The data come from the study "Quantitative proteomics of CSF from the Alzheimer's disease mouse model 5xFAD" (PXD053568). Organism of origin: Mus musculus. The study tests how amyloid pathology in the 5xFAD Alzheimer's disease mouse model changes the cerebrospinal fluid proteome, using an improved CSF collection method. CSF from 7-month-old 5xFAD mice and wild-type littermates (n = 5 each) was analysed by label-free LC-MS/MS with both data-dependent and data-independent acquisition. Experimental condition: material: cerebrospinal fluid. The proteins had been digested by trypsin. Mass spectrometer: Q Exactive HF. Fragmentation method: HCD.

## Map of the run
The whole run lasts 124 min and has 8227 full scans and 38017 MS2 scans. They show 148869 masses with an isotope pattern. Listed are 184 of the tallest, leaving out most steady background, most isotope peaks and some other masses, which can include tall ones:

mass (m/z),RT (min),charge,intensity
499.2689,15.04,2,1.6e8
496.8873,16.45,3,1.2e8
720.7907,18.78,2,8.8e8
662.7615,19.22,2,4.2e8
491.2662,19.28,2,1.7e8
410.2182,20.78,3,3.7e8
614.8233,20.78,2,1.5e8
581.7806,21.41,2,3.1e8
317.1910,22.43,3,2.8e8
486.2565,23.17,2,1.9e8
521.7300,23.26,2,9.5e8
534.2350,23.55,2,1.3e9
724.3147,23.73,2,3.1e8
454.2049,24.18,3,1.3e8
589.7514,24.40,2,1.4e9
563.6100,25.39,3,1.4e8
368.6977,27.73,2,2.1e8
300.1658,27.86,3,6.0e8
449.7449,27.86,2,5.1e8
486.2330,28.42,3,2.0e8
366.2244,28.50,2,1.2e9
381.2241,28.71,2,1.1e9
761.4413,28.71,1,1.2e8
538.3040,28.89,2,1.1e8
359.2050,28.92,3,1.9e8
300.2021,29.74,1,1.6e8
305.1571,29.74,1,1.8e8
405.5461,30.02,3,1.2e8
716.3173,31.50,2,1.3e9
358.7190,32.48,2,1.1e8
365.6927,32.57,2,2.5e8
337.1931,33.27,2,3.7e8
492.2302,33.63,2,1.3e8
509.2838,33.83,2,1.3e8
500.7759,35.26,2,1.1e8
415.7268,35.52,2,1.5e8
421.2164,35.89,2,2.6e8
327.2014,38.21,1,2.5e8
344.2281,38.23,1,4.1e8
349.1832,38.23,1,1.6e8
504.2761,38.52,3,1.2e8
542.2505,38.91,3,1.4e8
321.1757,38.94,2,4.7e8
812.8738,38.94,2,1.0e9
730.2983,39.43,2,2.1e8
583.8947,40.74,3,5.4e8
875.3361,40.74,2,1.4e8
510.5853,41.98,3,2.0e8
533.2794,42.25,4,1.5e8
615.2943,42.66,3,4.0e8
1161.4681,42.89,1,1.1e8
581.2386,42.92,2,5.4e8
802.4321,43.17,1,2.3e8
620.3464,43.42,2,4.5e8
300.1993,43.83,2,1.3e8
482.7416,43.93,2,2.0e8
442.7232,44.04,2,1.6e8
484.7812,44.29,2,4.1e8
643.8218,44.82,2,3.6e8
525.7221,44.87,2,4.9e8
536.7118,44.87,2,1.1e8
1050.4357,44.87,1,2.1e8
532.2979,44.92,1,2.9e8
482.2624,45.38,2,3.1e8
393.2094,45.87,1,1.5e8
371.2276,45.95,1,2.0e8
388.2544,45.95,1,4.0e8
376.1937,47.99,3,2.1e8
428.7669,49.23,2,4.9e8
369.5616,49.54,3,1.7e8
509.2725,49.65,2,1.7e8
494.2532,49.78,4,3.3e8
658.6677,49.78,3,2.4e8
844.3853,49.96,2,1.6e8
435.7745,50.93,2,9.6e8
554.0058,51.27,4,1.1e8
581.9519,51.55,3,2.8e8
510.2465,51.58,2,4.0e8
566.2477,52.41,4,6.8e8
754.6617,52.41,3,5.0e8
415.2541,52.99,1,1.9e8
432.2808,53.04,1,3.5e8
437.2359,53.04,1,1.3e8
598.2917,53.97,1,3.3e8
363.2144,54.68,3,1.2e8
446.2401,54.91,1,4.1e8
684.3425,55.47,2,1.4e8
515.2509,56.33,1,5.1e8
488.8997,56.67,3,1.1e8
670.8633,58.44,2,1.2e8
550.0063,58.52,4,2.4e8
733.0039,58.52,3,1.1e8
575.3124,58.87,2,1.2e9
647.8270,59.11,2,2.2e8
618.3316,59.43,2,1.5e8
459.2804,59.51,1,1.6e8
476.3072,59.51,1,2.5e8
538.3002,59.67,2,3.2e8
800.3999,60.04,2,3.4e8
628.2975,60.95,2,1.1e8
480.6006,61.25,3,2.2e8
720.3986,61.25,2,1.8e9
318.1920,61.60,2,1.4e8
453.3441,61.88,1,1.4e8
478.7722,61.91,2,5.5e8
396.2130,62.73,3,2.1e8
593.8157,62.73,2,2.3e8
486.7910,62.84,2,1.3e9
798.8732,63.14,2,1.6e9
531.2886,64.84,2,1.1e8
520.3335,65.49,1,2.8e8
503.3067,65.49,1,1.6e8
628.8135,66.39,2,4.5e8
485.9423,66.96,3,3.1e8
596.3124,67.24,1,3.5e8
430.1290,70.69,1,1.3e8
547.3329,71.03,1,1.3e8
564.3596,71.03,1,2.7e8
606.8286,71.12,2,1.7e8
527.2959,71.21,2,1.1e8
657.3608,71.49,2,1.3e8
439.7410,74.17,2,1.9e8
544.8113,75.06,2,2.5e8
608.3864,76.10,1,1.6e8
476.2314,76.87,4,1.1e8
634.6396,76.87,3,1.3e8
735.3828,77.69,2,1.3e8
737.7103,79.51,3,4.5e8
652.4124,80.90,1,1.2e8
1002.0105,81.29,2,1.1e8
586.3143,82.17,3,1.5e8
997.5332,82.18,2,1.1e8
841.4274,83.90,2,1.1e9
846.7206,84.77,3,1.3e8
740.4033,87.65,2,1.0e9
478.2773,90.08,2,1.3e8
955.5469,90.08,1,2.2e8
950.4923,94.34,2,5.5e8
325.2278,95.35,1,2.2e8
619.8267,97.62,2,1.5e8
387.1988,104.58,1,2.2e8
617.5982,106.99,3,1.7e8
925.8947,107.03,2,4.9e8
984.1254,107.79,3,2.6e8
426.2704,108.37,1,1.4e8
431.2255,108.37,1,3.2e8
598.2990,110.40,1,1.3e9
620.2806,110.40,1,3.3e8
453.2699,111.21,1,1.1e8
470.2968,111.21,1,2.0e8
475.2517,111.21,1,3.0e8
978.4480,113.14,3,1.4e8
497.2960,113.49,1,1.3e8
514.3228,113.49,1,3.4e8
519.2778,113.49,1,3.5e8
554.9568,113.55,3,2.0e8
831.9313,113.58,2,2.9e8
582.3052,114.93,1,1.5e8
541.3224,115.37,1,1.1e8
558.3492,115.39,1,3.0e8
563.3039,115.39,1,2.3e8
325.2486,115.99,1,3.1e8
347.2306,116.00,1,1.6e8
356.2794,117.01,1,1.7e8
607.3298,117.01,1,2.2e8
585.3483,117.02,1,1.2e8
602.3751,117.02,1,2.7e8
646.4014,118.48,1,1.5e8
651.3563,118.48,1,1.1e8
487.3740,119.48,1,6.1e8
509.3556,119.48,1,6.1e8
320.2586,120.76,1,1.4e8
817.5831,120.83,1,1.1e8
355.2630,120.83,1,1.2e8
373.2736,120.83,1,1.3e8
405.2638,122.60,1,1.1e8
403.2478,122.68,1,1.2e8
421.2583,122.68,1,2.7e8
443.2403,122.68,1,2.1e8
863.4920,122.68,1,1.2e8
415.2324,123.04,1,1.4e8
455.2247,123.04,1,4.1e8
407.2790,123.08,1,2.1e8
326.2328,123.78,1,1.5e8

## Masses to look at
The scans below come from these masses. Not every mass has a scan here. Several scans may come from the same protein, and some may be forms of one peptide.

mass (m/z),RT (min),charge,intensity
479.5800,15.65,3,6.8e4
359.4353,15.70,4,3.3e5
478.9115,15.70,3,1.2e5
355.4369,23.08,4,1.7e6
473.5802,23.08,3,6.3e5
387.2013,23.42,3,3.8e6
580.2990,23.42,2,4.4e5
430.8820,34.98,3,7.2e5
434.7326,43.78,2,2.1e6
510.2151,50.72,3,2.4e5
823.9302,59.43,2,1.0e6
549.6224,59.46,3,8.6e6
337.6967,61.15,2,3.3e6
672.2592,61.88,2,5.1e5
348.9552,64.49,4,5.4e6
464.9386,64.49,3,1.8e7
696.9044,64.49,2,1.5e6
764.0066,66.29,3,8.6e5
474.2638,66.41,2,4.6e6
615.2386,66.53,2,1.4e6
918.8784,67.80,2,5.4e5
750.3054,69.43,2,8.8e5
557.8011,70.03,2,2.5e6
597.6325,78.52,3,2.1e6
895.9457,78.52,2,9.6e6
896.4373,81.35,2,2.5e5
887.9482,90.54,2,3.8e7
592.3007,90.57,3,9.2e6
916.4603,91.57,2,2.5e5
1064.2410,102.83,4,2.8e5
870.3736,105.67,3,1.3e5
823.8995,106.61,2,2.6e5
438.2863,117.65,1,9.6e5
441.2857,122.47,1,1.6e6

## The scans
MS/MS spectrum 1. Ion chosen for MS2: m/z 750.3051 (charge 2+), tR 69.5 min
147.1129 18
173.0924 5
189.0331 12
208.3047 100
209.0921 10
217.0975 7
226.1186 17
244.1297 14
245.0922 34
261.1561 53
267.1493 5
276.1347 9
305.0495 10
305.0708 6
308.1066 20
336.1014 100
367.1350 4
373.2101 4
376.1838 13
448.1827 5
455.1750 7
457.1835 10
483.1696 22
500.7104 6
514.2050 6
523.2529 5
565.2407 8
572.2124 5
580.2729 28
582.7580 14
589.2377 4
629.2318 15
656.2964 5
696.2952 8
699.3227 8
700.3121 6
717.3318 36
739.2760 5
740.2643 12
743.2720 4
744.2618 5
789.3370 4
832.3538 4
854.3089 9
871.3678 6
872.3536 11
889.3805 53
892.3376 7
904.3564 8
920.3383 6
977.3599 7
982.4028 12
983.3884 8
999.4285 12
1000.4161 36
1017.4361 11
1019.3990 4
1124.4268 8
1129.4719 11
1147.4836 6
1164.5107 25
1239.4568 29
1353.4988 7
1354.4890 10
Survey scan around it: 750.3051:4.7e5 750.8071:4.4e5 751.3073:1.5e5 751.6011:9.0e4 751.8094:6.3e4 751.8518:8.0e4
Candidate: [+27.9949]-C[+57.0215]FFQGDHGFDNK
Certainty: very likely, 90%
Fragment matches:
147.1129 y1
189.0331 b1
244.1297 y2-NH3
261.1561 y2
276.1347 FQ internal
308.1066 a2
336.1014 b2
367.1350 GDHG internal
376.1838 y3
448.1827 FQGD internal
455.1750 a3
457.1835 DHGF internal
483.1696 b3
500.7104 y9-NH3++
523.2529 y4
580.2729 y5
582.7580 y10++
656.2964 y11++
699.3227 y6-H2O
700.3121 y6-NH3
717.3318 y6
832.3538 y7
871.3678 y8-H2O
872.3536 y8-NH3
889.3805 y8
892.3376 a7
920.3383 b7
977.3599 b8
999.4285 y9-H2O
1000.4161 y9-NH3
1017.4361 y9
1124.4268 b9
1147.4836 y10-NH3
1164.5107 y10
1239.4568 b10
1353.4988 b11

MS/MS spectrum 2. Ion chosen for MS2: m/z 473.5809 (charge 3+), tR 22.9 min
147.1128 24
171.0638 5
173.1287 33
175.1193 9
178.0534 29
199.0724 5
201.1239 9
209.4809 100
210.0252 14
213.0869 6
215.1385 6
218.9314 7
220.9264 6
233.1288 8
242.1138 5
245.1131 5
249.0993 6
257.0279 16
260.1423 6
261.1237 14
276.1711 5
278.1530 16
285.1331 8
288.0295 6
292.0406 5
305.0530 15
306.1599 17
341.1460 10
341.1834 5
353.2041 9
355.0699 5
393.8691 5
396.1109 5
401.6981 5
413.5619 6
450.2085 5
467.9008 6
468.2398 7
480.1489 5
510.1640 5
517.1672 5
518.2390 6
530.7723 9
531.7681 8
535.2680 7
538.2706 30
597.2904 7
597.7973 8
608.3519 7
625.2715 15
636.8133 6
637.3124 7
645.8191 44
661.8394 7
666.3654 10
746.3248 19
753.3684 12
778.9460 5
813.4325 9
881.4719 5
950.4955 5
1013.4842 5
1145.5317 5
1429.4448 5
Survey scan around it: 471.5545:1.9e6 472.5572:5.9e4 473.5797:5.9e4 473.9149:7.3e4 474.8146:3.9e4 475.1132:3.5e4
Candidate: KPDQHFKPYMK
Certainty: near certain, 99%
Fragment matches:
147.1128 y1
260.1423 y2-H2O
261.1237 y2-NH3
278.1530 y2
341.1460 PDQ internal
341.1834 b3
467.9008 precursor-NH3+++
468.2398 precursor-NH3+++ iso1
538.2706 y4
597.2904 y9++
597.7973 y9++ iso1
625.2715 PDQHF internal
636.8133 b10++
637.3124 y10-NH3++
645.8191 y10++
666.3654 y5
753.3684 b6
813.4325 y6
881.4719 b7
950.4955 y7

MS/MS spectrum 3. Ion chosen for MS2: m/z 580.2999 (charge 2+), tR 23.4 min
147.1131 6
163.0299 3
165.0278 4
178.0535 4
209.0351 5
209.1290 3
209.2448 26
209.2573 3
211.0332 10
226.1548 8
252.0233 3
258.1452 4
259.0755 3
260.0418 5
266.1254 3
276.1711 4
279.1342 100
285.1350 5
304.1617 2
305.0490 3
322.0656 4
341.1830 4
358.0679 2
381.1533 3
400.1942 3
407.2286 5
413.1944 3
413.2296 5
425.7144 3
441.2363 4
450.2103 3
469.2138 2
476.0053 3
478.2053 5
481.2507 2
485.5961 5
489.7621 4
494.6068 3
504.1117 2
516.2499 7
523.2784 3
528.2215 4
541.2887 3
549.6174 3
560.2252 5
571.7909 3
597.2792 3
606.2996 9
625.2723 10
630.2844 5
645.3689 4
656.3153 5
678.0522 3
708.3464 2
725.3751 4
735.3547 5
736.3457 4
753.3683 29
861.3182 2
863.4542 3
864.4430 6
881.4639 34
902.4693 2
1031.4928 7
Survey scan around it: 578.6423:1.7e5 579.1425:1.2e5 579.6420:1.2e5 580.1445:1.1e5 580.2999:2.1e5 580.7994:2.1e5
Compared with scan 2, this peptide measures about 259.14 Da lighter. Shared peaks include scan 2's b3, b6 and b7. Moved by the same mass, divided by the ion's charge: that scan's y4 to 279.1342 (y2 here), y5 to 407.2286 (y3 here), y10++ to 516.2499 (y8++ here).
Candidate: KPDQHFKPY
Certainty: near certain, 99%
Fragment matches:
209.1290 b2-NH3
226.1548 b2
266.1254 QH internal
276.1711 FK internal
279.1342 y2
285.1350 HF internal
341.1830 b3
381.1533 DQH internal
407.2286 y3
413.1944 QHF internal
413.2296 HFK internal
441.2363 b7++
478.2053 PDQH internal
481.2507 b8-NH3++
489.7621 b8++
516.2499 y8++
528.2215 DQHF internal
541.2887 QHFK internal
571.7909 precursor-NH3++
606.2996 b5
625.2723 PDQHF internal
725.3751 a6
735.3547 b6-H2O
736.3457 b6-NH3
753.3683 b6
863.4542 b7-H2O
864.4430 b7-NH3
881.4639 b7
1031.4928 y8

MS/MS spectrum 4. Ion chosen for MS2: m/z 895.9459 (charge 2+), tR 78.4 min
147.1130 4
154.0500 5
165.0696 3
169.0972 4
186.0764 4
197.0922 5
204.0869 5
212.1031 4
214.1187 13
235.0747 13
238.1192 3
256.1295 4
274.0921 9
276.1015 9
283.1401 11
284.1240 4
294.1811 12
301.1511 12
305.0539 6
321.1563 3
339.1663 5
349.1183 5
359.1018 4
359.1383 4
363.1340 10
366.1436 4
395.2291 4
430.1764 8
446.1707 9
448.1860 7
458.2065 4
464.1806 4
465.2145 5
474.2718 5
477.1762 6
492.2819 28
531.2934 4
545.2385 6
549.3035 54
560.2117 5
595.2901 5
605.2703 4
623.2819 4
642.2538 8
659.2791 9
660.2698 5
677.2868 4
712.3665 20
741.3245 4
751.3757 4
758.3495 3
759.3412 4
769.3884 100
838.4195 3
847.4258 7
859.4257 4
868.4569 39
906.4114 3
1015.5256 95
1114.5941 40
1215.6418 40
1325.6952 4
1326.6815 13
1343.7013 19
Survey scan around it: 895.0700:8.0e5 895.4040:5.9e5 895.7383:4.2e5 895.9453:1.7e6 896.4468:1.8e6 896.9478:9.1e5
Candidate: VNSM[+15.9949]QTVFVGYGPTFK
Certainty: near certain, 99%
Fragment matches:
147.1130 y1
197.0922 b2-NH3
214.1187 b2
235.0747 SM[+15.9949] internal
238.1192 GPT-H2O internal
256.1295 GPT internal
276.1015 M[+15.9949]Q internal
283.1401 b3-H2O
284.1240 b3-NH3
294.1811 y2
301.1511 b3
349.1183 NSM[+15.9949] internal
363.1340 SM[+15.9949]Q internal
395.2291 y3
430.1764 b4-H2O
448.1860 b4
464.1806 SM[+15.9949]QT internal
474.2718 y4-H2O
477.1762 NSM[+15.9949]Q internal
492.2819 y4
531.2934 y5-H2O
549.3035 y5
659.2791 b6-H2O
660.2698 b6-NH3
677.2868 b6
712.3665 y6
751.3757 y7-H2O
758.3495 b7-H2O
759.3412 b7-NH3
769.3884 y7
859.4257 b8-CH4SO
868.4569 y8
906.4114 b8-NH3
1015.5256 y9
1114.5941 y10
1215.6418 y11
1325.6952 y12-H2O
1326.6815 y12-NH3
1343.7013 y12

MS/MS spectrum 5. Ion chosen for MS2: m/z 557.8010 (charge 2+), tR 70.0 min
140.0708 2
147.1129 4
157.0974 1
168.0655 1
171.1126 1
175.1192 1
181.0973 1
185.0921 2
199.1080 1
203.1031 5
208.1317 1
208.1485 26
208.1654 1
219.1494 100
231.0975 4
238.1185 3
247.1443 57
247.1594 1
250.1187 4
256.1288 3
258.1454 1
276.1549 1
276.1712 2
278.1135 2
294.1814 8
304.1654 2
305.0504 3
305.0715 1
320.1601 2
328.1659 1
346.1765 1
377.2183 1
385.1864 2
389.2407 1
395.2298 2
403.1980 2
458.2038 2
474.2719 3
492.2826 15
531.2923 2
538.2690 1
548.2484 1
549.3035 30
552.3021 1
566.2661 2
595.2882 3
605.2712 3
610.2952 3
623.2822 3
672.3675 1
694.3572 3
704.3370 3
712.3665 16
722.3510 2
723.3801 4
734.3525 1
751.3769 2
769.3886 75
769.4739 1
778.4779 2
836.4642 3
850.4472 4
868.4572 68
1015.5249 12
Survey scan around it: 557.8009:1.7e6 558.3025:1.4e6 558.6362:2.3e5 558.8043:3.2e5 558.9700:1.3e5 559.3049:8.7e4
Relative to scan 4, this peptide measures about 676.29 Da lighter. Recurring here: scan 4's y2, y3, y4, y5, y6, y7, y8 and y9.
Candidate: VFVGYGPTFK
Certainty: near certain, 99%
Fragment matches:
147.1129 y1
157.0974 VG internal
171.1126 PT-CO internal
181.0973 PT-H2O internal
199.1080 PT internal
219.1494 a2
238.1185 GPT-H2O internal
247.1443 b2
256.1288 GPT internal
276.1712 y2-H2O
278.1135 GYG internal
294.1814 y2
304.1654 FVG internal
320.1601 VGY internal
328.1659 PTF-H2O internal
346.1765 PTF internal
377.2183 y3-H2O
395.2298 y3
403.1980 GPTF internal
474.2719 y4-H2O
492.2826 y4
531.2923 y5-H2O
549.3035 y5
694.3572 y6-H2O
712.3665 y6
751.3769 y7-H2O
769.3886 y7
850.4472 y8-H2O
868.4572 y8
1015.5249 y9

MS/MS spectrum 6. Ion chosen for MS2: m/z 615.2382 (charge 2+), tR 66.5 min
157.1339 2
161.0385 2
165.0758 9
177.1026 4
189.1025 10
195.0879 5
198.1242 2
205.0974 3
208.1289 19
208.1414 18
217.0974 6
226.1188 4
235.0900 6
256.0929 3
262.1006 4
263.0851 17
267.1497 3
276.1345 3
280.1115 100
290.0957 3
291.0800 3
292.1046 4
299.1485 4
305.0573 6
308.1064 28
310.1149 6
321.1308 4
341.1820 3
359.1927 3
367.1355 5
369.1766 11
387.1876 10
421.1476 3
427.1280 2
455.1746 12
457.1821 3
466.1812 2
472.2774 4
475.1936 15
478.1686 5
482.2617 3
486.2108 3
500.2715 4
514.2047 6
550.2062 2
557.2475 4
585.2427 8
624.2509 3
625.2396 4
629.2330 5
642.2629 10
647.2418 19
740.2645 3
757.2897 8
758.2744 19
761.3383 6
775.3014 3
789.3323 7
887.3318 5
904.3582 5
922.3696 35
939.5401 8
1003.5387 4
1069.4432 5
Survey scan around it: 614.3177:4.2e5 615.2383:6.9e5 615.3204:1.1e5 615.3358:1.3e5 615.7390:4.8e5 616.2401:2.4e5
Candidate: C[+57.0215]FFQGDHGFD
Certainty: near certain, 99%
Fragment matches:
177.1026 GF-CO internal
195.0879 HG internal
205.0974 GF internal
276.1345 FQ internal
280.1115 a2
290.0957 b2-H2O
308.1064 b2
310.1149 GDH internal
367.1355 GDHG internal
455.1746 b3
457.1821 y4-H2O
466.1812 b8-H2O++
475.1936 y4
629.2330 y6-H2O
647.2418 y6
757.2897 y7-H2O
758.2744 y7-NH3
775.3014 y7
904.3582 y8-H2O
922.3696 y8
1069.4432 y9

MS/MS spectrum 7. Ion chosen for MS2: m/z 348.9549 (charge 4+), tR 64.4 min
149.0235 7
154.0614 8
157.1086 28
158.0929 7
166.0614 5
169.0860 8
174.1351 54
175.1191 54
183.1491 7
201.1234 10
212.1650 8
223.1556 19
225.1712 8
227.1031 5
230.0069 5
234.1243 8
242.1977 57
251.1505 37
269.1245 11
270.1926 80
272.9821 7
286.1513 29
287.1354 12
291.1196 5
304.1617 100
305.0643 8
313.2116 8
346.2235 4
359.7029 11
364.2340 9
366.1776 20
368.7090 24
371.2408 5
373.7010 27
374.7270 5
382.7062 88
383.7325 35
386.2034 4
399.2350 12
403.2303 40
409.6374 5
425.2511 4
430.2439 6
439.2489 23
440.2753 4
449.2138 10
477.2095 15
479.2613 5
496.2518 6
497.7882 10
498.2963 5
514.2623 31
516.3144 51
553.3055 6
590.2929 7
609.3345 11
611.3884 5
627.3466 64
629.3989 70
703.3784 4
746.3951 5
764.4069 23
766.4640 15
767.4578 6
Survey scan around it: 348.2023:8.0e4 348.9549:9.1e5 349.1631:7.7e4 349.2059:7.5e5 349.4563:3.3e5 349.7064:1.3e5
Candidate: RIEDLHLLVER
Certainty: near certain, 99%
Fragment matches:
157.1086 y1-H2O
158.0929 y1-NH3
175.1191 y1
223.1556 LH-CO internal
242.1977 a2
251.1505 LH internal
270.1926 b2
286.1513 y2-H2O
287.1354 y2-NH3
304.1617 y2
364.2340 LHL internal
366.1776 DLH internal
371.2408 a3
373.7010 b6-H2O++
374.7270 y6-H2O++
382.7062 b6++
383.7325 y6++
386.2034 y3-NH3
399.2350 b3
403.2303 y3
430.2439 b7-H2O++
439.2489 b7++
440.2753 y7++
479.2613 DLHL internal
496.2518 b4-H2O
497.7882 y8++
514.2623 b4
516.3144 y4
553.3055 y9-H2O++
609.3345 b5-H2O
611.3884 y5-H2O
627.3466 b5
629.3989 y5
746.3951 b6-H2O
764.4069 b6
766.4640 y6

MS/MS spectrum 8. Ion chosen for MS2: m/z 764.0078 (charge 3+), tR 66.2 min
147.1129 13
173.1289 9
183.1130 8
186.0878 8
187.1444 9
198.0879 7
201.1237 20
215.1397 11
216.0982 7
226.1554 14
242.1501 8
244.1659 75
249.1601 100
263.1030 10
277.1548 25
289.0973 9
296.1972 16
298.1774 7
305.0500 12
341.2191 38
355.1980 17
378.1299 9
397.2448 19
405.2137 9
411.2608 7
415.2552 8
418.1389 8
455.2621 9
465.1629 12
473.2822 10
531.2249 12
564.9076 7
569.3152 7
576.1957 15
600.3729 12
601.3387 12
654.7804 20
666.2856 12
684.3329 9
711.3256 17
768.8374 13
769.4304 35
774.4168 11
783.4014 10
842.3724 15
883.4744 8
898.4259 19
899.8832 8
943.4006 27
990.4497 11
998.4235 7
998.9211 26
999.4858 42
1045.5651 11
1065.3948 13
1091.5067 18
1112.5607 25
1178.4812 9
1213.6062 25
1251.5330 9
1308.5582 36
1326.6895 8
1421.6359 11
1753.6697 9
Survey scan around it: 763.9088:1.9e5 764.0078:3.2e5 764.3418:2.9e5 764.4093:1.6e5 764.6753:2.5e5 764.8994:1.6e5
Candidate: YLQSDFDLGC[+57.0215]TC[+57.0215]DDKVEPK
Certainty: near certain, 99%
Fragment matches:
147.1129 y1
198.0879 QS-H2O internal
216.0982 QS internal
226.1554 y2-H2O
242.1501 LQ internal
244.1659 y2
249.1601 a2
263.1030 DF internal
277.1548 b2
355.1980 y3-H2O
378.1299 DFD internal
405.2137 b3
465.1629 SDFD internal
600.3729 y5
654.7804 y11++
711.3256 y12++
768.8374 y13++
842.3724 y14++
899.8832 y15++
943.4006 y16++
990.4497 y8
998.4235 y17-H2O++
998.9211 y17-NH3++
1091.5067 y9
1251.5330 y10
1308.5582 y11
1421.6359 y12

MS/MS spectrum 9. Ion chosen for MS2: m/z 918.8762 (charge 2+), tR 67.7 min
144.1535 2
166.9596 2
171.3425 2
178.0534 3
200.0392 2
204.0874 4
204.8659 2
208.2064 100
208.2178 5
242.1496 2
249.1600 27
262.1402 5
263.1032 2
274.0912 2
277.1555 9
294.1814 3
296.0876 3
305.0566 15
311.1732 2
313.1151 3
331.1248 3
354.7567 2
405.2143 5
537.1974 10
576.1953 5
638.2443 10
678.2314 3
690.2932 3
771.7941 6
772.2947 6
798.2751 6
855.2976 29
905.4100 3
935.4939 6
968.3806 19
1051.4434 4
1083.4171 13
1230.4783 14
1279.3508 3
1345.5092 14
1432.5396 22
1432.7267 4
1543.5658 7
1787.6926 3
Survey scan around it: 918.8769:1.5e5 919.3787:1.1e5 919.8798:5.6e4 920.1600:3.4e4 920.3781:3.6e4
Compared with scan 8, this peptide measures about 453.26 Da lighter. Recurring here: that scan's b2 and b3. Shifted by that mass: that scan's y8 to 537.1974 (y4 here), y9 to 638.2443 (y5 here), y10 to 798.2751 (y6 here), y11 to 855.2976 (y7 here), y12 to 968.3806 (y8 here).
Candidate: YLQSDFDLGC[+57.0215]TC[+57.0215]DDK
Certainty: near certain, 99%
Fragment matches:
242.1496 LQ internal
249.1600 a2
262.1402 y2
263.1032 DF internal
277.1555 b2
313.1151 QSD-H2O internal
331.1248 QSD internal
405.2143 b3
537.1974 y4
638.2443 y5
771.7941 y13-H2O++
772.2947 y13-NH3++
798.2751 y6
855.2976 y7
968.3806 y8
1083.4171 y9
1230.4783 y10
1345.5092 y11
1432.5396 y12
1543.5658 y13-NH3

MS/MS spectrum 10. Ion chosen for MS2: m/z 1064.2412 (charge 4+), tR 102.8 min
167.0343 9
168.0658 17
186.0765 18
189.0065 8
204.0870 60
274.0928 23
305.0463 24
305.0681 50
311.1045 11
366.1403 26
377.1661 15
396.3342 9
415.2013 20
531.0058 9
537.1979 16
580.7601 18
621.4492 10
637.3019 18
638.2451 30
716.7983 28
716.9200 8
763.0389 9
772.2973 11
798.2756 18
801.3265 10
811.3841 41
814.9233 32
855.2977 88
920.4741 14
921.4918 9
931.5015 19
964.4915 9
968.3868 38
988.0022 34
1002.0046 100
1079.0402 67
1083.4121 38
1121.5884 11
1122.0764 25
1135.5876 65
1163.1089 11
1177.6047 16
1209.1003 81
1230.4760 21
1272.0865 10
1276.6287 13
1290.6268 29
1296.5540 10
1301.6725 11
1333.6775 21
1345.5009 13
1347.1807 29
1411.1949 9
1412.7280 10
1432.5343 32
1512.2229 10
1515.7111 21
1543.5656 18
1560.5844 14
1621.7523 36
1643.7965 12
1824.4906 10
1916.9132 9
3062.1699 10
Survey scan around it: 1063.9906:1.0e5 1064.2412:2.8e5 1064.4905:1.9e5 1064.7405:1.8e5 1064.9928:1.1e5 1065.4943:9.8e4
Candidate: TNTFRPTLPEEVSRPNYPGIM[+15.9949]YLQSDFDLGC[+57.0215]TC[+57.0215]DDK picked at isotope +1
Certainty: near certain, 98%
Fragment matches:
311.1045 M[+15.9949]Y internal
377.1661 y3
415.2013 PGIM[+15.9949] internal
537.1979 y4
638.2451 y5
772.2973 y13-NH3++
798.2756 y6
814.9233 b14++
855.2977 y7
920.4741 b16++
931.5015 b8
968.3868 y8
1002.0046 b17++
1079.0402 b19++
1083.4121 y9
1135.5876 b20++
1209.1003 b21++
1230.4760 y10
1290.6268 b22++
1345.5009 y11
1347.1807 b23++
1411.1949 b24++
1432.5343 y12
1512.2229 b26++
1543.5656 y13-NH3
1560.5844 y13

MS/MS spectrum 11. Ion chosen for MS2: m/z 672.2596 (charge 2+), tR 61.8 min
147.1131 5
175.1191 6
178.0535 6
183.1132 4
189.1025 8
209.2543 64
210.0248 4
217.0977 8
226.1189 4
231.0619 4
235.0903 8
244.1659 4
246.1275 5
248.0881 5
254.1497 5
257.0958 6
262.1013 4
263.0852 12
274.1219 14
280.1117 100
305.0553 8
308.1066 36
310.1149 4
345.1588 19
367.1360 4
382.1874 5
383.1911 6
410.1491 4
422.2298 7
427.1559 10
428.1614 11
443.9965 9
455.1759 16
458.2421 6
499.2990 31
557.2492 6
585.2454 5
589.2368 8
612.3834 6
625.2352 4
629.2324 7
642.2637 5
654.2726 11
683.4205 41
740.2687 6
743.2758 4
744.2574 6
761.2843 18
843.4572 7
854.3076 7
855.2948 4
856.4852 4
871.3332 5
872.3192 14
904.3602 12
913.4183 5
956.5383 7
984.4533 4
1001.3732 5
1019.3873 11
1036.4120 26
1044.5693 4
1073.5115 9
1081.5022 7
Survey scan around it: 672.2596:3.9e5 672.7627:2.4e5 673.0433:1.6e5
Relative to scan 6, this peptide measures about 114.04 Da heavier. The peaks in common include scan 6's b2 and b3. Shifted by that mass: that scan's y4 to 589.2368 (y5 here), y6 to 761.2843 (y7 here), y8 to 1036.4120 (y9 here).
Candidate: C[+57.0215]FFQGDHGFDN
Certainty: near certain, 99%
Fragment matches:
231.0619 y2-NH3
248.0881 y2
280.1117 a2
308.1066 b2
310.1149 GDH internal
367.1360 GDHG internal
455.1759 b3
589.2368 y5
743.2758 y7-H2O
744.2574 y7-NH3
761.2843 y7
871.3332 y8-H2O
872.3192 y8-NH3
1019.3873 y9-NH3
1036.4120 y9

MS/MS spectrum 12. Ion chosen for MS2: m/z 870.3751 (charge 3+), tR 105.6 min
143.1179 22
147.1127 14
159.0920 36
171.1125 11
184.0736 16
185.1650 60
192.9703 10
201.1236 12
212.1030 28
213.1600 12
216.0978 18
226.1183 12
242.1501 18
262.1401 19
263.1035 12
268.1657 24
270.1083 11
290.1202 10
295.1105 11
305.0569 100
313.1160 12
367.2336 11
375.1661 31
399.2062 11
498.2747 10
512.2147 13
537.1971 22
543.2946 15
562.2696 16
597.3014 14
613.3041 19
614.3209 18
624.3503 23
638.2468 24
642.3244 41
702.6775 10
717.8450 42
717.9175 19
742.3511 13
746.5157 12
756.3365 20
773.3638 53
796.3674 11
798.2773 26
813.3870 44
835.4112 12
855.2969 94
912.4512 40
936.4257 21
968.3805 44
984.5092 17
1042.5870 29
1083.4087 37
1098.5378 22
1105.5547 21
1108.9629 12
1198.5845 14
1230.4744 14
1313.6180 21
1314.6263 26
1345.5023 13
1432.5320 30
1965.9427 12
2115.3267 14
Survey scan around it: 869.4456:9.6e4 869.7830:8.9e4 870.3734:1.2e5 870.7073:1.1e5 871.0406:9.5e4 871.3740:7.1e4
Against scan 9, the neutral mass is about 772.37 Da heavier. The peaks in common include scan 9's y5, y6, y7, y8, y9, y10, y11 and y12.
Candidate: PNYPGIMYLQSDFDLGC[+57.0215]TC[+57.0215]DDK
Certainty: near certain, 99%
Fragment matches:
147.1127 y1
212.1030 b2
262.1401 y2
268.1657 PGI internal
375.1661 b3
399.2062 PGIM internal
512.2147 b5-NH3
537.1971 y4
562.2696 PGIMY internal
638.2468 y5
642.3244 b6
756.3365 b7-NH3
773.3638 b7
798.2773 y6
855.2969 y7
936.4257 b8
968.3805 y8
1083.4087 y9
1108.9629 y19-H2O++
1230.4744 y10
1345.5023 y11
1432.5320 y12

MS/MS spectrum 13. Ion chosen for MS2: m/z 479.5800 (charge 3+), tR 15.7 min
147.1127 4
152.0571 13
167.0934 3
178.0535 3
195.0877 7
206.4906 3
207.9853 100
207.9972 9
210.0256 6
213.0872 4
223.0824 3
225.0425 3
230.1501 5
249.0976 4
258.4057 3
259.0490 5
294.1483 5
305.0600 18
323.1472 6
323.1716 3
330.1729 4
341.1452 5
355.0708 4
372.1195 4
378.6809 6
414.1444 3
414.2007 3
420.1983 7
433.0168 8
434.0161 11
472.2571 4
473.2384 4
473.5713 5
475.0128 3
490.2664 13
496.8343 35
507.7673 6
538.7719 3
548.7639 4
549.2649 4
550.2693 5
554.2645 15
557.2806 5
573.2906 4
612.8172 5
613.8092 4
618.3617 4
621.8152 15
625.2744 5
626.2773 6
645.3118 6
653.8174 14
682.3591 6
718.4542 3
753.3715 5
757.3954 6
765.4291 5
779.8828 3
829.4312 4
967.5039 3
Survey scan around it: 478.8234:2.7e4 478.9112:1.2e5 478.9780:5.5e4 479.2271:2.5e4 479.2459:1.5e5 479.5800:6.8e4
Candidate: KPDQHFKPYM[+15.9949]K picked at isotope +2
Certainty: likely, 80%
Could also be: another sequence or form (long shot, 20%)
Fragment matches:
147.1127 y1
230.1501 y2-CH4SO
294.1483 y2
323.1716 b3-H2O
473.2384 precursor-NH3+++
473.5713 precursor-NH3+++ iso1
490.2664 y4-CH4SO
554.2645 y4
618.3617 y5-CH4SO
621.8152 y10-CH4SO++
653.8174 y10++
682.3591 y5
753.3715 b6
765.4291 y6-CH4SO
829.4312 y6

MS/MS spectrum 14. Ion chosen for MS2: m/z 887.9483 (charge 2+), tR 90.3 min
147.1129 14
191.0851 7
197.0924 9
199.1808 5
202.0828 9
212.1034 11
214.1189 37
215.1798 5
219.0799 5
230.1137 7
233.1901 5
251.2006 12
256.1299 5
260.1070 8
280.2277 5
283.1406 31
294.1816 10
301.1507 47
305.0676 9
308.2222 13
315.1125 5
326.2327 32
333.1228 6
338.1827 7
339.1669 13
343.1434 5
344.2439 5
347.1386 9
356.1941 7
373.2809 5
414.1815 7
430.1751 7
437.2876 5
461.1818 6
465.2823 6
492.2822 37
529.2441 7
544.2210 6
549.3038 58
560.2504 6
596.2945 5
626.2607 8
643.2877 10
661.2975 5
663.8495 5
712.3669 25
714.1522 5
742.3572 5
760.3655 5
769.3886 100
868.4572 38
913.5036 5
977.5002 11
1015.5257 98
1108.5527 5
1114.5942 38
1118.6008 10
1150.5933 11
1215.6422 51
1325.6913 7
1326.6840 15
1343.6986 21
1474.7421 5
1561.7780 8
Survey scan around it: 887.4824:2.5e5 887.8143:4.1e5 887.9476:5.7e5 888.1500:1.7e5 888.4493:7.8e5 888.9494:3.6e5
Against scan 4, this peptide measures about 16.00 Da lighter. Recurring here: that scan's y5, y6, y7, y8, y9, y10, y11 and y12. Shifted by that mass: that scan's b6 to 661.2975.
Candidate: VNSMQTVFVGYGPTFK
Certainty: near certain, 99%
Fragment matches:
147.1129 y1
191.0851 SM-CO internal
197.0924 b2-NH3
202.0828 NS internal
212.1034 QT-H2O internal
214.1189 b2
219.0799 SM internal
230.1137 QT internal
256.1299 GPT internal
260.1070 MQ internal
283.1406 b3-H2O
294.1816 y2
301.1507 b3
315.1125 NSM-H2O internal
333.1228 NSM internal
347.1386 SMQ internal
414.1815 b4-H2O
461.1818 NSMQ internal
492.2822 y4
549.3038 y5
560.2504 b5
643.2877 b6-H2O
661.2975 b6
712.3669 y6
742.3572 b7-H2O
760.3655 b7
769.3886 y7
868.4572 y8
1015.5257 y9
1114.5942 y10
1215.6422 y11
1325.6913 y12-H2O
1326.6840 y12-NH3
1343.6986 y12
1474.7421 y13
1561.7780 y14

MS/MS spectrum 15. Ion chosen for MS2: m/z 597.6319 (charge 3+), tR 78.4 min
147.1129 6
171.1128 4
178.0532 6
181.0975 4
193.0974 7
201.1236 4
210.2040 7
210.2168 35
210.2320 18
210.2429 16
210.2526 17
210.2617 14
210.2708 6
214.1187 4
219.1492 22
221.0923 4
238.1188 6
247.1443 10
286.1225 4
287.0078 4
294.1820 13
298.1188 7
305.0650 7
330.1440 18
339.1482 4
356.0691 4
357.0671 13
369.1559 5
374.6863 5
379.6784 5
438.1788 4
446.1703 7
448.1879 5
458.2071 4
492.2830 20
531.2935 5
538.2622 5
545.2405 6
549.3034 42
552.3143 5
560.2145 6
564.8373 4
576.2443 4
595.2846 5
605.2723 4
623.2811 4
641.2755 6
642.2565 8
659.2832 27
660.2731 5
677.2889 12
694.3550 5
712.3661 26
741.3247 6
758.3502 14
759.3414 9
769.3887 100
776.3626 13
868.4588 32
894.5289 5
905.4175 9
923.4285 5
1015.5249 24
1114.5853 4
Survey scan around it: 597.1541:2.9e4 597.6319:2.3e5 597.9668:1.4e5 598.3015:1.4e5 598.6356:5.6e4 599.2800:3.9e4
The same neutral mass as scan 4, at another charge and at about the same time. The peaks in common include scan 4's y2, y4, y5, y6, y7, y8, y9 and y10.
Candidate: VNSM[+15.9949]QTVFVGYGPTFK
Certainty: near certain, 99%
Fragment matches:
147.1129 y1
193.0974 GY-CO internal
201.1236 TV internal
214.1187 b2
219.1492 VF-CO internal
221.0923 GY internal
247.1443 VF internal
294.1820 y2
448.1879 b4
492.2830 y4
531.2935 y5-H2O
549.3034 y5
576.2443 b5
659.2832 b6-H2O
677.2889 b6
694.3550 y6-H2O
712.3661 y6
758.3502 b7-H2O
759.3414 b7-NH3
769.3887 y7
776.3626 b7
868.4588 y8
905.4175 b8-H2O
923.4285 b8
1015.5249 y9
1114.5853 y10

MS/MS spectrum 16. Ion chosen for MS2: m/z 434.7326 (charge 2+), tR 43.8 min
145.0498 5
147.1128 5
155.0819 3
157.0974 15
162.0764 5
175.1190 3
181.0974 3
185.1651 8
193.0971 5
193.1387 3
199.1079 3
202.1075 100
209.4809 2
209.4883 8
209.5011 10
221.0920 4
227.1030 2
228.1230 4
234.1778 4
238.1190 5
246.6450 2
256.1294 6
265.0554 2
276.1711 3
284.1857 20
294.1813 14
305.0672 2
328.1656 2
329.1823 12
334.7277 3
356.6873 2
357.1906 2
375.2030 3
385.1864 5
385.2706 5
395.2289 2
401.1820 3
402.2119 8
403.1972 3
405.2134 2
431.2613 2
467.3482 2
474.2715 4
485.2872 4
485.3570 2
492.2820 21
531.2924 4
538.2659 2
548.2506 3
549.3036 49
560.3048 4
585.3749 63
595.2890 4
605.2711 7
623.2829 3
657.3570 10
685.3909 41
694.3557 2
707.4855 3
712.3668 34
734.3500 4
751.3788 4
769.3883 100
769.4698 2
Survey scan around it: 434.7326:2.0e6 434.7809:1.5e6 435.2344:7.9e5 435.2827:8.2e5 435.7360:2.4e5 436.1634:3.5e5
Relative to scan 5, the neutral mass is about 246.14 Da lighter. The peaks in common include that scan's y1, y2, y3, y4, y5, y6 and y7.
Candidate: VGYGPTFK
Certainty: near certain, 99%
Fragment matches:
147.1128 y1
157.0974 b2
238.1190 GPT-H2O internal
246.6450 y4++
256.1294 GPT internal
276.1711 y2-H2O
294.1813 y2
356.6873 y6++
395.2289 y3
403.1972 GPTF internal
474.2715 y4-H2O
492.2820 y4
531.2924 y5-H2O
549.3036 y5
694.3557 y6-H2O
712.3668 y6
751.3788 y7-H2O
769.3883 y7

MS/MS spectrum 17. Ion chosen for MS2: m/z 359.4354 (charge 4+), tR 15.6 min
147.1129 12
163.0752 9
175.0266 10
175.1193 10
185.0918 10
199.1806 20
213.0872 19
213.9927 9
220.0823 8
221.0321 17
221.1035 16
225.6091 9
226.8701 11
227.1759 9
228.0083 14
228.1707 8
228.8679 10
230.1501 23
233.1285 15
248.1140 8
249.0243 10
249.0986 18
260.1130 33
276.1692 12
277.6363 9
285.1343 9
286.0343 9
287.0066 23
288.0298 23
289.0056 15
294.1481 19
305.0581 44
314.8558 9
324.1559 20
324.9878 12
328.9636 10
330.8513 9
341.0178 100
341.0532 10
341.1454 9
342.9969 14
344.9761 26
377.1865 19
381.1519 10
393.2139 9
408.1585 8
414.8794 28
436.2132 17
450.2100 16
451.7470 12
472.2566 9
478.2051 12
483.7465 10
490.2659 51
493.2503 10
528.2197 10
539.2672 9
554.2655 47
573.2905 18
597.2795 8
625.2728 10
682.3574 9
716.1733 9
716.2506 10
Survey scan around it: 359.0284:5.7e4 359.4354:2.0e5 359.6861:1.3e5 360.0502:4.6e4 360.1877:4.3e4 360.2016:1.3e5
Against scan 2, the neutral mass is about 15.99 Da heavier. The peaks in common include scan 2's y1. Moved by the same mass: scan 2's y2 to 294.1481, y4 to 554.2655, y5 to 682.3574.
Candidate: KPDQHFKPYM[+15.9949]K
Certainty: near certain, 99%
Fragment matches:
147.1129 y1
230.1501 y2-CH4SO
277.6363 y4++
294.1481 y2
324.1559 b3-NH3
377.1865 b6++
393.2139 y3-CH4SO
436.2132 y10+++
451.7470 y7-CH4SO++
483.7465 y7++
490.2659 y4-CH4SO
539.2672 y8-NH3++
554.2655 y4
682.3574 y5

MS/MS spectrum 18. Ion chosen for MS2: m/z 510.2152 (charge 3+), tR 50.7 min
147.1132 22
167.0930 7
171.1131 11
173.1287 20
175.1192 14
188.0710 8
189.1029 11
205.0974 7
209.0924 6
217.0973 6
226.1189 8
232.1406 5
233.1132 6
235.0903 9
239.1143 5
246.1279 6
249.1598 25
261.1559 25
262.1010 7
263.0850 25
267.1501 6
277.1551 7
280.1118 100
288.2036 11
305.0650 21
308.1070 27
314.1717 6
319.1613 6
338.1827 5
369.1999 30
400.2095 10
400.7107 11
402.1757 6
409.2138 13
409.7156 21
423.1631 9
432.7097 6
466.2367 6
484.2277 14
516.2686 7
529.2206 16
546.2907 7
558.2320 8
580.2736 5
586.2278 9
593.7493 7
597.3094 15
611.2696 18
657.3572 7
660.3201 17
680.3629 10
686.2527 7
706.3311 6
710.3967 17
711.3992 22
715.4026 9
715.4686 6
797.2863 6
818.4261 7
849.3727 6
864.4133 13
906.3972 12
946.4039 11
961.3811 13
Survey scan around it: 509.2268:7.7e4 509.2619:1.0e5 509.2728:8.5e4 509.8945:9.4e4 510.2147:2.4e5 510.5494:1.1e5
Candidate: C[+57.0215]FFQGDH[+57.0215]GFDNK
Certainty: long shot, 30%
Could also be: another sequence or form (likely, 70%)
Fragment matches:
147.1132 y1
261.1559 y2
280.1118 a2
308.1070 b2
529.2206 y9-NH3++
580.2736 y5
611.2696 y10++
946.4039 y8

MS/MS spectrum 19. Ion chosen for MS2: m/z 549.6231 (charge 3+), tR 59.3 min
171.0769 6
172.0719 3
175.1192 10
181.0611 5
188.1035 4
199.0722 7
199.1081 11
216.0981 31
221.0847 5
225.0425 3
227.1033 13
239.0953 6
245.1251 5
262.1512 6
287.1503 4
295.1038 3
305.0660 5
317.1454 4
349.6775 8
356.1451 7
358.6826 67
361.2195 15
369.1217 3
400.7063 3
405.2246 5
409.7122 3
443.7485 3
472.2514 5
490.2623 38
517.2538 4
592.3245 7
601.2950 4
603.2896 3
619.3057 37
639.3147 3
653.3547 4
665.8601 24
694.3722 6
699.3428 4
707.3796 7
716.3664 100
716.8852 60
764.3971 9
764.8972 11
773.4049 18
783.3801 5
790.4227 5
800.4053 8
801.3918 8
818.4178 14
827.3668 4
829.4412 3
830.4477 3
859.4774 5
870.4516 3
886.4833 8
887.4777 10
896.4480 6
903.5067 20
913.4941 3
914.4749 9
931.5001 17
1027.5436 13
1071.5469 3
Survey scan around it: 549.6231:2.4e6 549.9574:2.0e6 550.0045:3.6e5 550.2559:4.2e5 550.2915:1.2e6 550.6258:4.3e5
Candidate: TNTFRPTLPEEVSR
Certainty: near certain, 99%
Fragment matches:
175.1192 y1
188.1035 a2
199.0722 b2-NH3
199.1081 PT internal
216.0981 b2
227.1033 PE internal
245.1251 y2-NH3
262.1512 y2
317.1454 b3
349.6775 y6-H2O++
356.1451 PEE internal
358.6826 y6++
361.2195 y3
400.7063 b7-H2O++
405.2246 TFR internal
409.7122 b7++
472.2514 y4-H2O
490.2623 y4
592.3245 y10++
601.2950 y5-H2O
603.2896 b5-NH3
619.3057 y5
665.8601 y11++
707.3796 y12-H2O++
764.3971 y13-H2O++
764.8972 y13-NH3++
773.4049 y13++
790.4227 a7
800.4053 b7-H2O
801.3918 b7-NH3
818.4178 b7
829.4412 y7
830.4477 y7 iso1
903.5067 a8
913.4941 b8-H2O
914.4749 b8-NH3
931.5001 b8
1027.5436 y9

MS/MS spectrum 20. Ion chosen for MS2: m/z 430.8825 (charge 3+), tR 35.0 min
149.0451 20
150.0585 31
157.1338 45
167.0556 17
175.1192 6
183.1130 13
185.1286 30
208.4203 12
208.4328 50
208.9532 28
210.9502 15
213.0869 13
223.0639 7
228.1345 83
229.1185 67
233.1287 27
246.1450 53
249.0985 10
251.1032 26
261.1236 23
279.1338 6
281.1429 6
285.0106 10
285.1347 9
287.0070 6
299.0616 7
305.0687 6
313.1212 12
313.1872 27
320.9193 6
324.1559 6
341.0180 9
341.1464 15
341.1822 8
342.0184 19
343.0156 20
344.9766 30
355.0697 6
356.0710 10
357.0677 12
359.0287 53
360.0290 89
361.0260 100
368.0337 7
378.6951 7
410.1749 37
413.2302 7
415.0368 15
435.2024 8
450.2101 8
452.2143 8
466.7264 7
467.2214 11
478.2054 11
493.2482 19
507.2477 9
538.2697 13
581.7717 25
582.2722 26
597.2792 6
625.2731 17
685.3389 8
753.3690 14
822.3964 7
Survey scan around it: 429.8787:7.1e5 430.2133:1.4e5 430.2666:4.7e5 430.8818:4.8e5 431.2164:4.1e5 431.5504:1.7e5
Against scan 2, this peptide measures about 128.10 Da lighter. Recurring here: that scan's b3 and b6. Shifted by that mass: that scan's y2 to 150.0585 (y1 here), y4 to 410.1749 (y3 here), y5 to 538.2697 (y4 here), y6 to 685.3389 (y5 here), y7 to 822.3964 (y6 here).
Candidate: KPDQHFKPYM
Certainty: near certain, 99%
Fragment matches:
150.0585 y1
261.1236 y4-NH3++
313.1212 y2
313.1872 a3
324.1559 b3-NH3
341.1822 b3
410.1749 y3
452.2143 b4-NH3
467.2214 y7-NH3++
538.2697 y4
581.7717 y9++
582.2722 y9++ iso1
685.3389 y5
753.3690 b6
822.3964 y6

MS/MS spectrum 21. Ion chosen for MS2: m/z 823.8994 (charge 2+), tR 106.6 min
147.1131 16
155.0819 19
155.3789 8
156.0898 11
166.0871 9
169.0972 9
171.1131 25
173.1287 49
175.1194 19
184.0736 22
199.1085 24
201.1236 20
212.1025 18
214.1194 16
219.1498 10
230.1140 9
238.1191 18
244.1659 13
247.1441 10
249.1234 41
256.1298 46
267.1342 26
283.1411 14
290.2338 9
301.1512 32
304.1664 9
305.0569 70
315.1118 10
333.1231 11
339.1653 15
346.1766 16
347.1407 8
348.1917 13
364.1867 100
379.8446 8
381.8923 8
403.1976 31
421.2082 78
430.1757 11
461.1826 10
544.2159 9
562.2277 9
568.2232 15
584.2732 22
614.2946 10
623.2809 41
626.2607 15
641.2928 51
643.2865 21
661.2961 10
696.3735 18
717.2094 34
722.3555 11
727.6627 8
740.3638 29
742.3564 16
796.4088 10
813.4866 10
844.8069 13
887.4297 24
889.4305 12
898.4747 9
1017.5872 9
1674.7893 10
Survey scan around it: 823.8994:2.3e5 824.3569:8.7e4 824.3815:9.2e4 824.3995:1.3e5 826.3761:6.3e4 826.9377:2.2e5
Compared with scan 14, this peptide measures about 128.10 Da lighter. Recurring here: that scan's b2, b3 and b6. Moved by the same mass: scan 14's y2 to 166.0871 (y1 here), y4 to 364.1867 (y3 here), y5 to 421.2082 (y4 here), y6 to 584.2732 (y5 here), y7 to 641.2928 (y6 here).
Candidate: VNSMQTVFVGYGPTF
Certainty: near certain, 99%
Fragment matches:
155.0819 GP internal
166.0871 y1
171.1131 PT-CO internal
173.1287 TV-CO internal
199.1085 PT internal
201.1236 TV internal
212.1025 QT-H2O internal
214.1194 b2
219.1498 VF-CO internal
230.1140 QT internal
238.1191 GPT-H2O internal
247.1441 VF internal
249.1234 y2-H2O
256.1298 GPT internal
267.1342 y2
283.1411 b3-H2O
301.1512 b3
304.1664 FVG internal
315.1118 NSM-H2O internal
333.1231 NSM internal
346.1766 y3-H2O
347.1407 SMQ internal
348.1917 TVF internal
364.1867 y3
403.1976 y4-H2O
421.2082 y4
461.1826 NSMQ internal
584.2732 y5
623.2809 y6-H2O
641.2928 y6
643.2865 b6-H2O
661.2961 b6
722.3555 y7-H2O
740.3638 y7
742.3564 b7-H2O
887.4297 y8
889.4305 b8-H2O

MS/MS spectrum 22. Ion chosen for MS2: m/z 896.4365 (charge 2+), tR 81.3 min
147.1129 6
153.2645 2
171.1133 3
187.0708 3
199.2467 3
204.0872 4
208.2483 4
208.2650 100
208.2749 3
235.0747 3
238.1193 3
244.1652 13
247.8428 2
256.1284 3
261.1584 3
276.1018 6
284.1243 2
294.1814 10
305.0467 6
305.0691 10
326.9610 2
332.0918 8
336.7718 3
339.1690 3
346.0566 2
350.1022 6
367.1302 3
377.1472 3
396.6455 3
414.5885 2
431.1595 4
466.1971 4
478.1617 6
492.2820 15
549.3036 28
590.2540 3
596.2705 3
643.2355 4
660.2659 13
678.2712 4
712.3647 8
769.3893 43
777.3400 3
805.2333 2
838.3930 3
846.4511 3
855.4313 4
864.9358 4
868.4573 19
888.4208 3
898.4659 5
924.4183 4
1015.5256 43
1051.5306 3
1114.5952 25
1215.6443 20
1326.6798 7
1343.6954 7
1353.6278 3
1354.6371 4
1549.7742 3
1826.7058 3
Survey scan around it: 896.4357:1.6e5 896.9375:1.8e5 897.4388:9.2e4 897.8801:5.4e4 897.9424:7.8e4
Relative to scan 4, this peptide measures about 0.98 Da heavier. Recurring here: scan 4's y5, y6, y7, y8, y9, y10, y11 and y12. Moved by the same mass: that scan's b6 to 678.2712.
Candidate: VN[+0.9840]SM[+15.9949]QTVFVGYGPTFK
Certainty: near certain, 98%
Fragment matches:
147.1129 y1
235.0747 SM[+15.9949] internal
238.1193 GPT-H2O internal
256.1284 GPT internal
276.1018 M[+15.9949]Q internal
284.1243 b3-H2O
294.1814 y2
332.0918 N[+0.9840]SM[+15.9949]-H2O internal
350.1022 N[+0.9840]SM[+15.9949] internal
377.1472 M[+15.9949]QT internal
431.1595 b4-H2O
478.1617 N[+0.9840]SM[+15.9949]Q internal
492.2820 y4
549.3036 y5
660.2659 b6-H2O
678.2712 b6
712.3647 y6
769.3893 y7
777.3400 b7
838.3930 y15-NH3++
868.4573 y8
924.4183 b8
1015.5256 y9
1114.5952 y10
1215.6443 y11
1326.6798 y12-NH3
1343.6954 y12

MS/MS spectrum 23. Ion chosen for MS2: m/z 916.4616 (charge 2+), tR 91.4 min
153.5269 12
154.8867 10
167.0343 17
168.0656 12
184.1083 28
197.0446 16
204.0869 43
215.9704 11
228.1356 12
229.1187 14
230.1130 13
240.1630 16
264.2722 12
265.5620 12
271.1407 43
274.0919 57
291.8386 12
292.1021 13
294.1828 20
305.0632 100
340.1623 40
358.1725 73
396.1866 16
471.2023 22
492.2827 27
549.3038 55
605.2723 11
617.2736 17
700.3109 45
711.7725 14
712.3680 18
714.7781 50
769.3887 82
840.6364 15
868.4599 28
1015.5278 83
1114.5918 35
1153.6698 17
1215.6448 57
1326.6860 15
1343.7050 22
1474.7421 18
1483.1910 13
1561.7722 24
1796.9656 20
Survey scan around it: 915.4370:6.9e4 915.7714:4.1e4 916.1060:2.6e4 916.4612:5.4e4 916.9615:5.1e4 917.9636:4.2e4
Against scan 14, the neutral mass is about 57.03 Da heavier. The peaks in common include that scan's y7, y8, y9, y10, y11, y12, y13 and y14. Moved by the same mass: that scan's b2 to 271.1407, b3 to 358.1725, b5 to 617.2736.
Candidate: [+57.0215]-VNSMQTVFVGYGPTFK
Certainty: likely, 70%
Could also be: another sequence or form (long shot, 30%)
Fragment matches:
230.1130 QT internal
271.1407 b2
294.1828 y2
340.1623 b3-H2O
358.1725 b3
471.2023 b4-H2O
492.2827 y4
549.3038 y5
617.2736 b5
700.3109 b6-H2O
712.3680 y6
769.3887 y7
868.4599 y8
1015.5278 y9
1114.5918 y10
1215.6448 y11
1326.6860 y12-NH3
1343.7050 y12
1474.7421 y13
1561.7722 y14

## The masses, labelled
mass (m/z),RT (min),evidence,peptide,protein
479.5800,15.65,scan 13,KPDQHFKPYM[+15.9949]K picked at isotope +2 (uncertain),"Enpp2, if the peptide is right"
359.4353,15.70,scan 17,KPDQHFKPYM[+15.9949]K,Enpp2
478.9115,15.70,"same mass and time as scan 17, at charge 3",KPDQHFKPYM[+15.9949]K,Enpp2
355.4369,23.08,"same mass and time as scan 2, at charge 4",KPDQHFKPYMK,Enpp2
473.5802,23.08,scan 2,KPDQHFKPYMK,Enpp2
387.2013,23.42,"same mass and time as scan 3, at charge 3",KPDQHFKPY,Enpp2 (or a close relative)
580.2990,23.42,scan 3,KPDQHFKPY,Enpp2 (or a close relative)
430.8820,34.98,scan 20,KPDQHFKPYM,Enpp2
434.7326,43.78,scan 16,VGYGPTFK,Enpp2
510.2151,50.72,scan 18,C[+57.0215]FFQGDH[+57.0215]GFDNK (only a guess),"Enpp2, if the peptide is right"
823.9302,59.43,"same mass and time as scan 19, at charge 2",TNTFRPTLPEEVSR,Enpp2
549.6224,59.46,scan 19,TNTFRPTLPEEVSR,Enpp2
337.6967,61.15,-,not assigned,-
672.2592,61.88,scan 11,C[+57.0215]FFQGDHGFDN,Enpp2
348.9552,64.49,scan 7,RIEDLHLLVER,Enpp2
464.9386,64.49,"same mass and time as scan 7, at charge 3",RIEDLHLLVER,Enpp2
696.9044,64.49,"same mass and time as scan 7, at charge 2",RIEDLHLLVER,Enpp2
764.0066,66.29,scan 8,YLQSDFDLGC[+57.0215]TC[+57.0215]DDKVEPK,Enpp2
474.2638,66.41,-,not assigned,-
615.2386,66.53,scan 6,C[+57.0215]FFQGDHGFD,Enpp2
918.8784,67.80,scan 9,YLQSDFDLGC[+57.0215]TC[+57.0215]DDK,Enpp2
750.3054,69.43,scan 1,[+27.9949]-C[+57.0215]FFQGDHGFDNK,Enpp2
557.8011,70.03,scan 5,VFVGYGPTFK,Enpp2
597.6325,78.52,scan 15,VNSM[+15.9949]QTVFVGYGPTFK,Enpp2
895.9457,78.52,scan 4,VNSM[+15.9949]QTVFVGYGPTFK,Enpp2
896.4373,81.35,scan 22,VN[+0.9840]SM[+15.9949]QTVFVGYGPTFK,Enpp2
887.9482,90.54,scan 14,VNSMQTVFVGYGPTFK,Enpp2
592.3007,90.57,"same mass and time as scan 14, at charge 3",VNSMQTVFVGYGPTFK,Enpp2
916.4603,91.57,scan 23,[+57.0215]-VNSMQTVFVGYGPTFK (uncertain),"Enpp2, if the peptide is right"
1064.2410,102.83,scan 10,TNTFRPTLPEEVSRPNYPGIM[+15.9949]YLQSDFDLGC[+57.0215]TC[+57.0215]DDK picked at isotope +1,Enpp2
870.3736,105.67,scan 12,PNYPGIMYLQSDFDLGC[+57.0215]TC[+57.0215]DDK,Enpp2
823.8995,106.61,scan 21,VNSMQTVFVGYGPTF,Enpp2
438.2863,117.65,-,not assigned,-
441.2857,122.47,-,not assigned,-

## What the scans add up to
- Scans 1, 2, 3, 4, 5, 6, 7, 8, 9, 10, 11, 12, 14, 15, 16, 17, 19, 20, 21 and 22: 16 peptides of Autotaxin (Enpp2, Q9R1E6). These scans cover residues 415-425, 439-449, 468-495 and 536-575 of its 862 residues. 1 of the peptides could also come from a close relative. Scans 13, 18 and 23 may belong here too.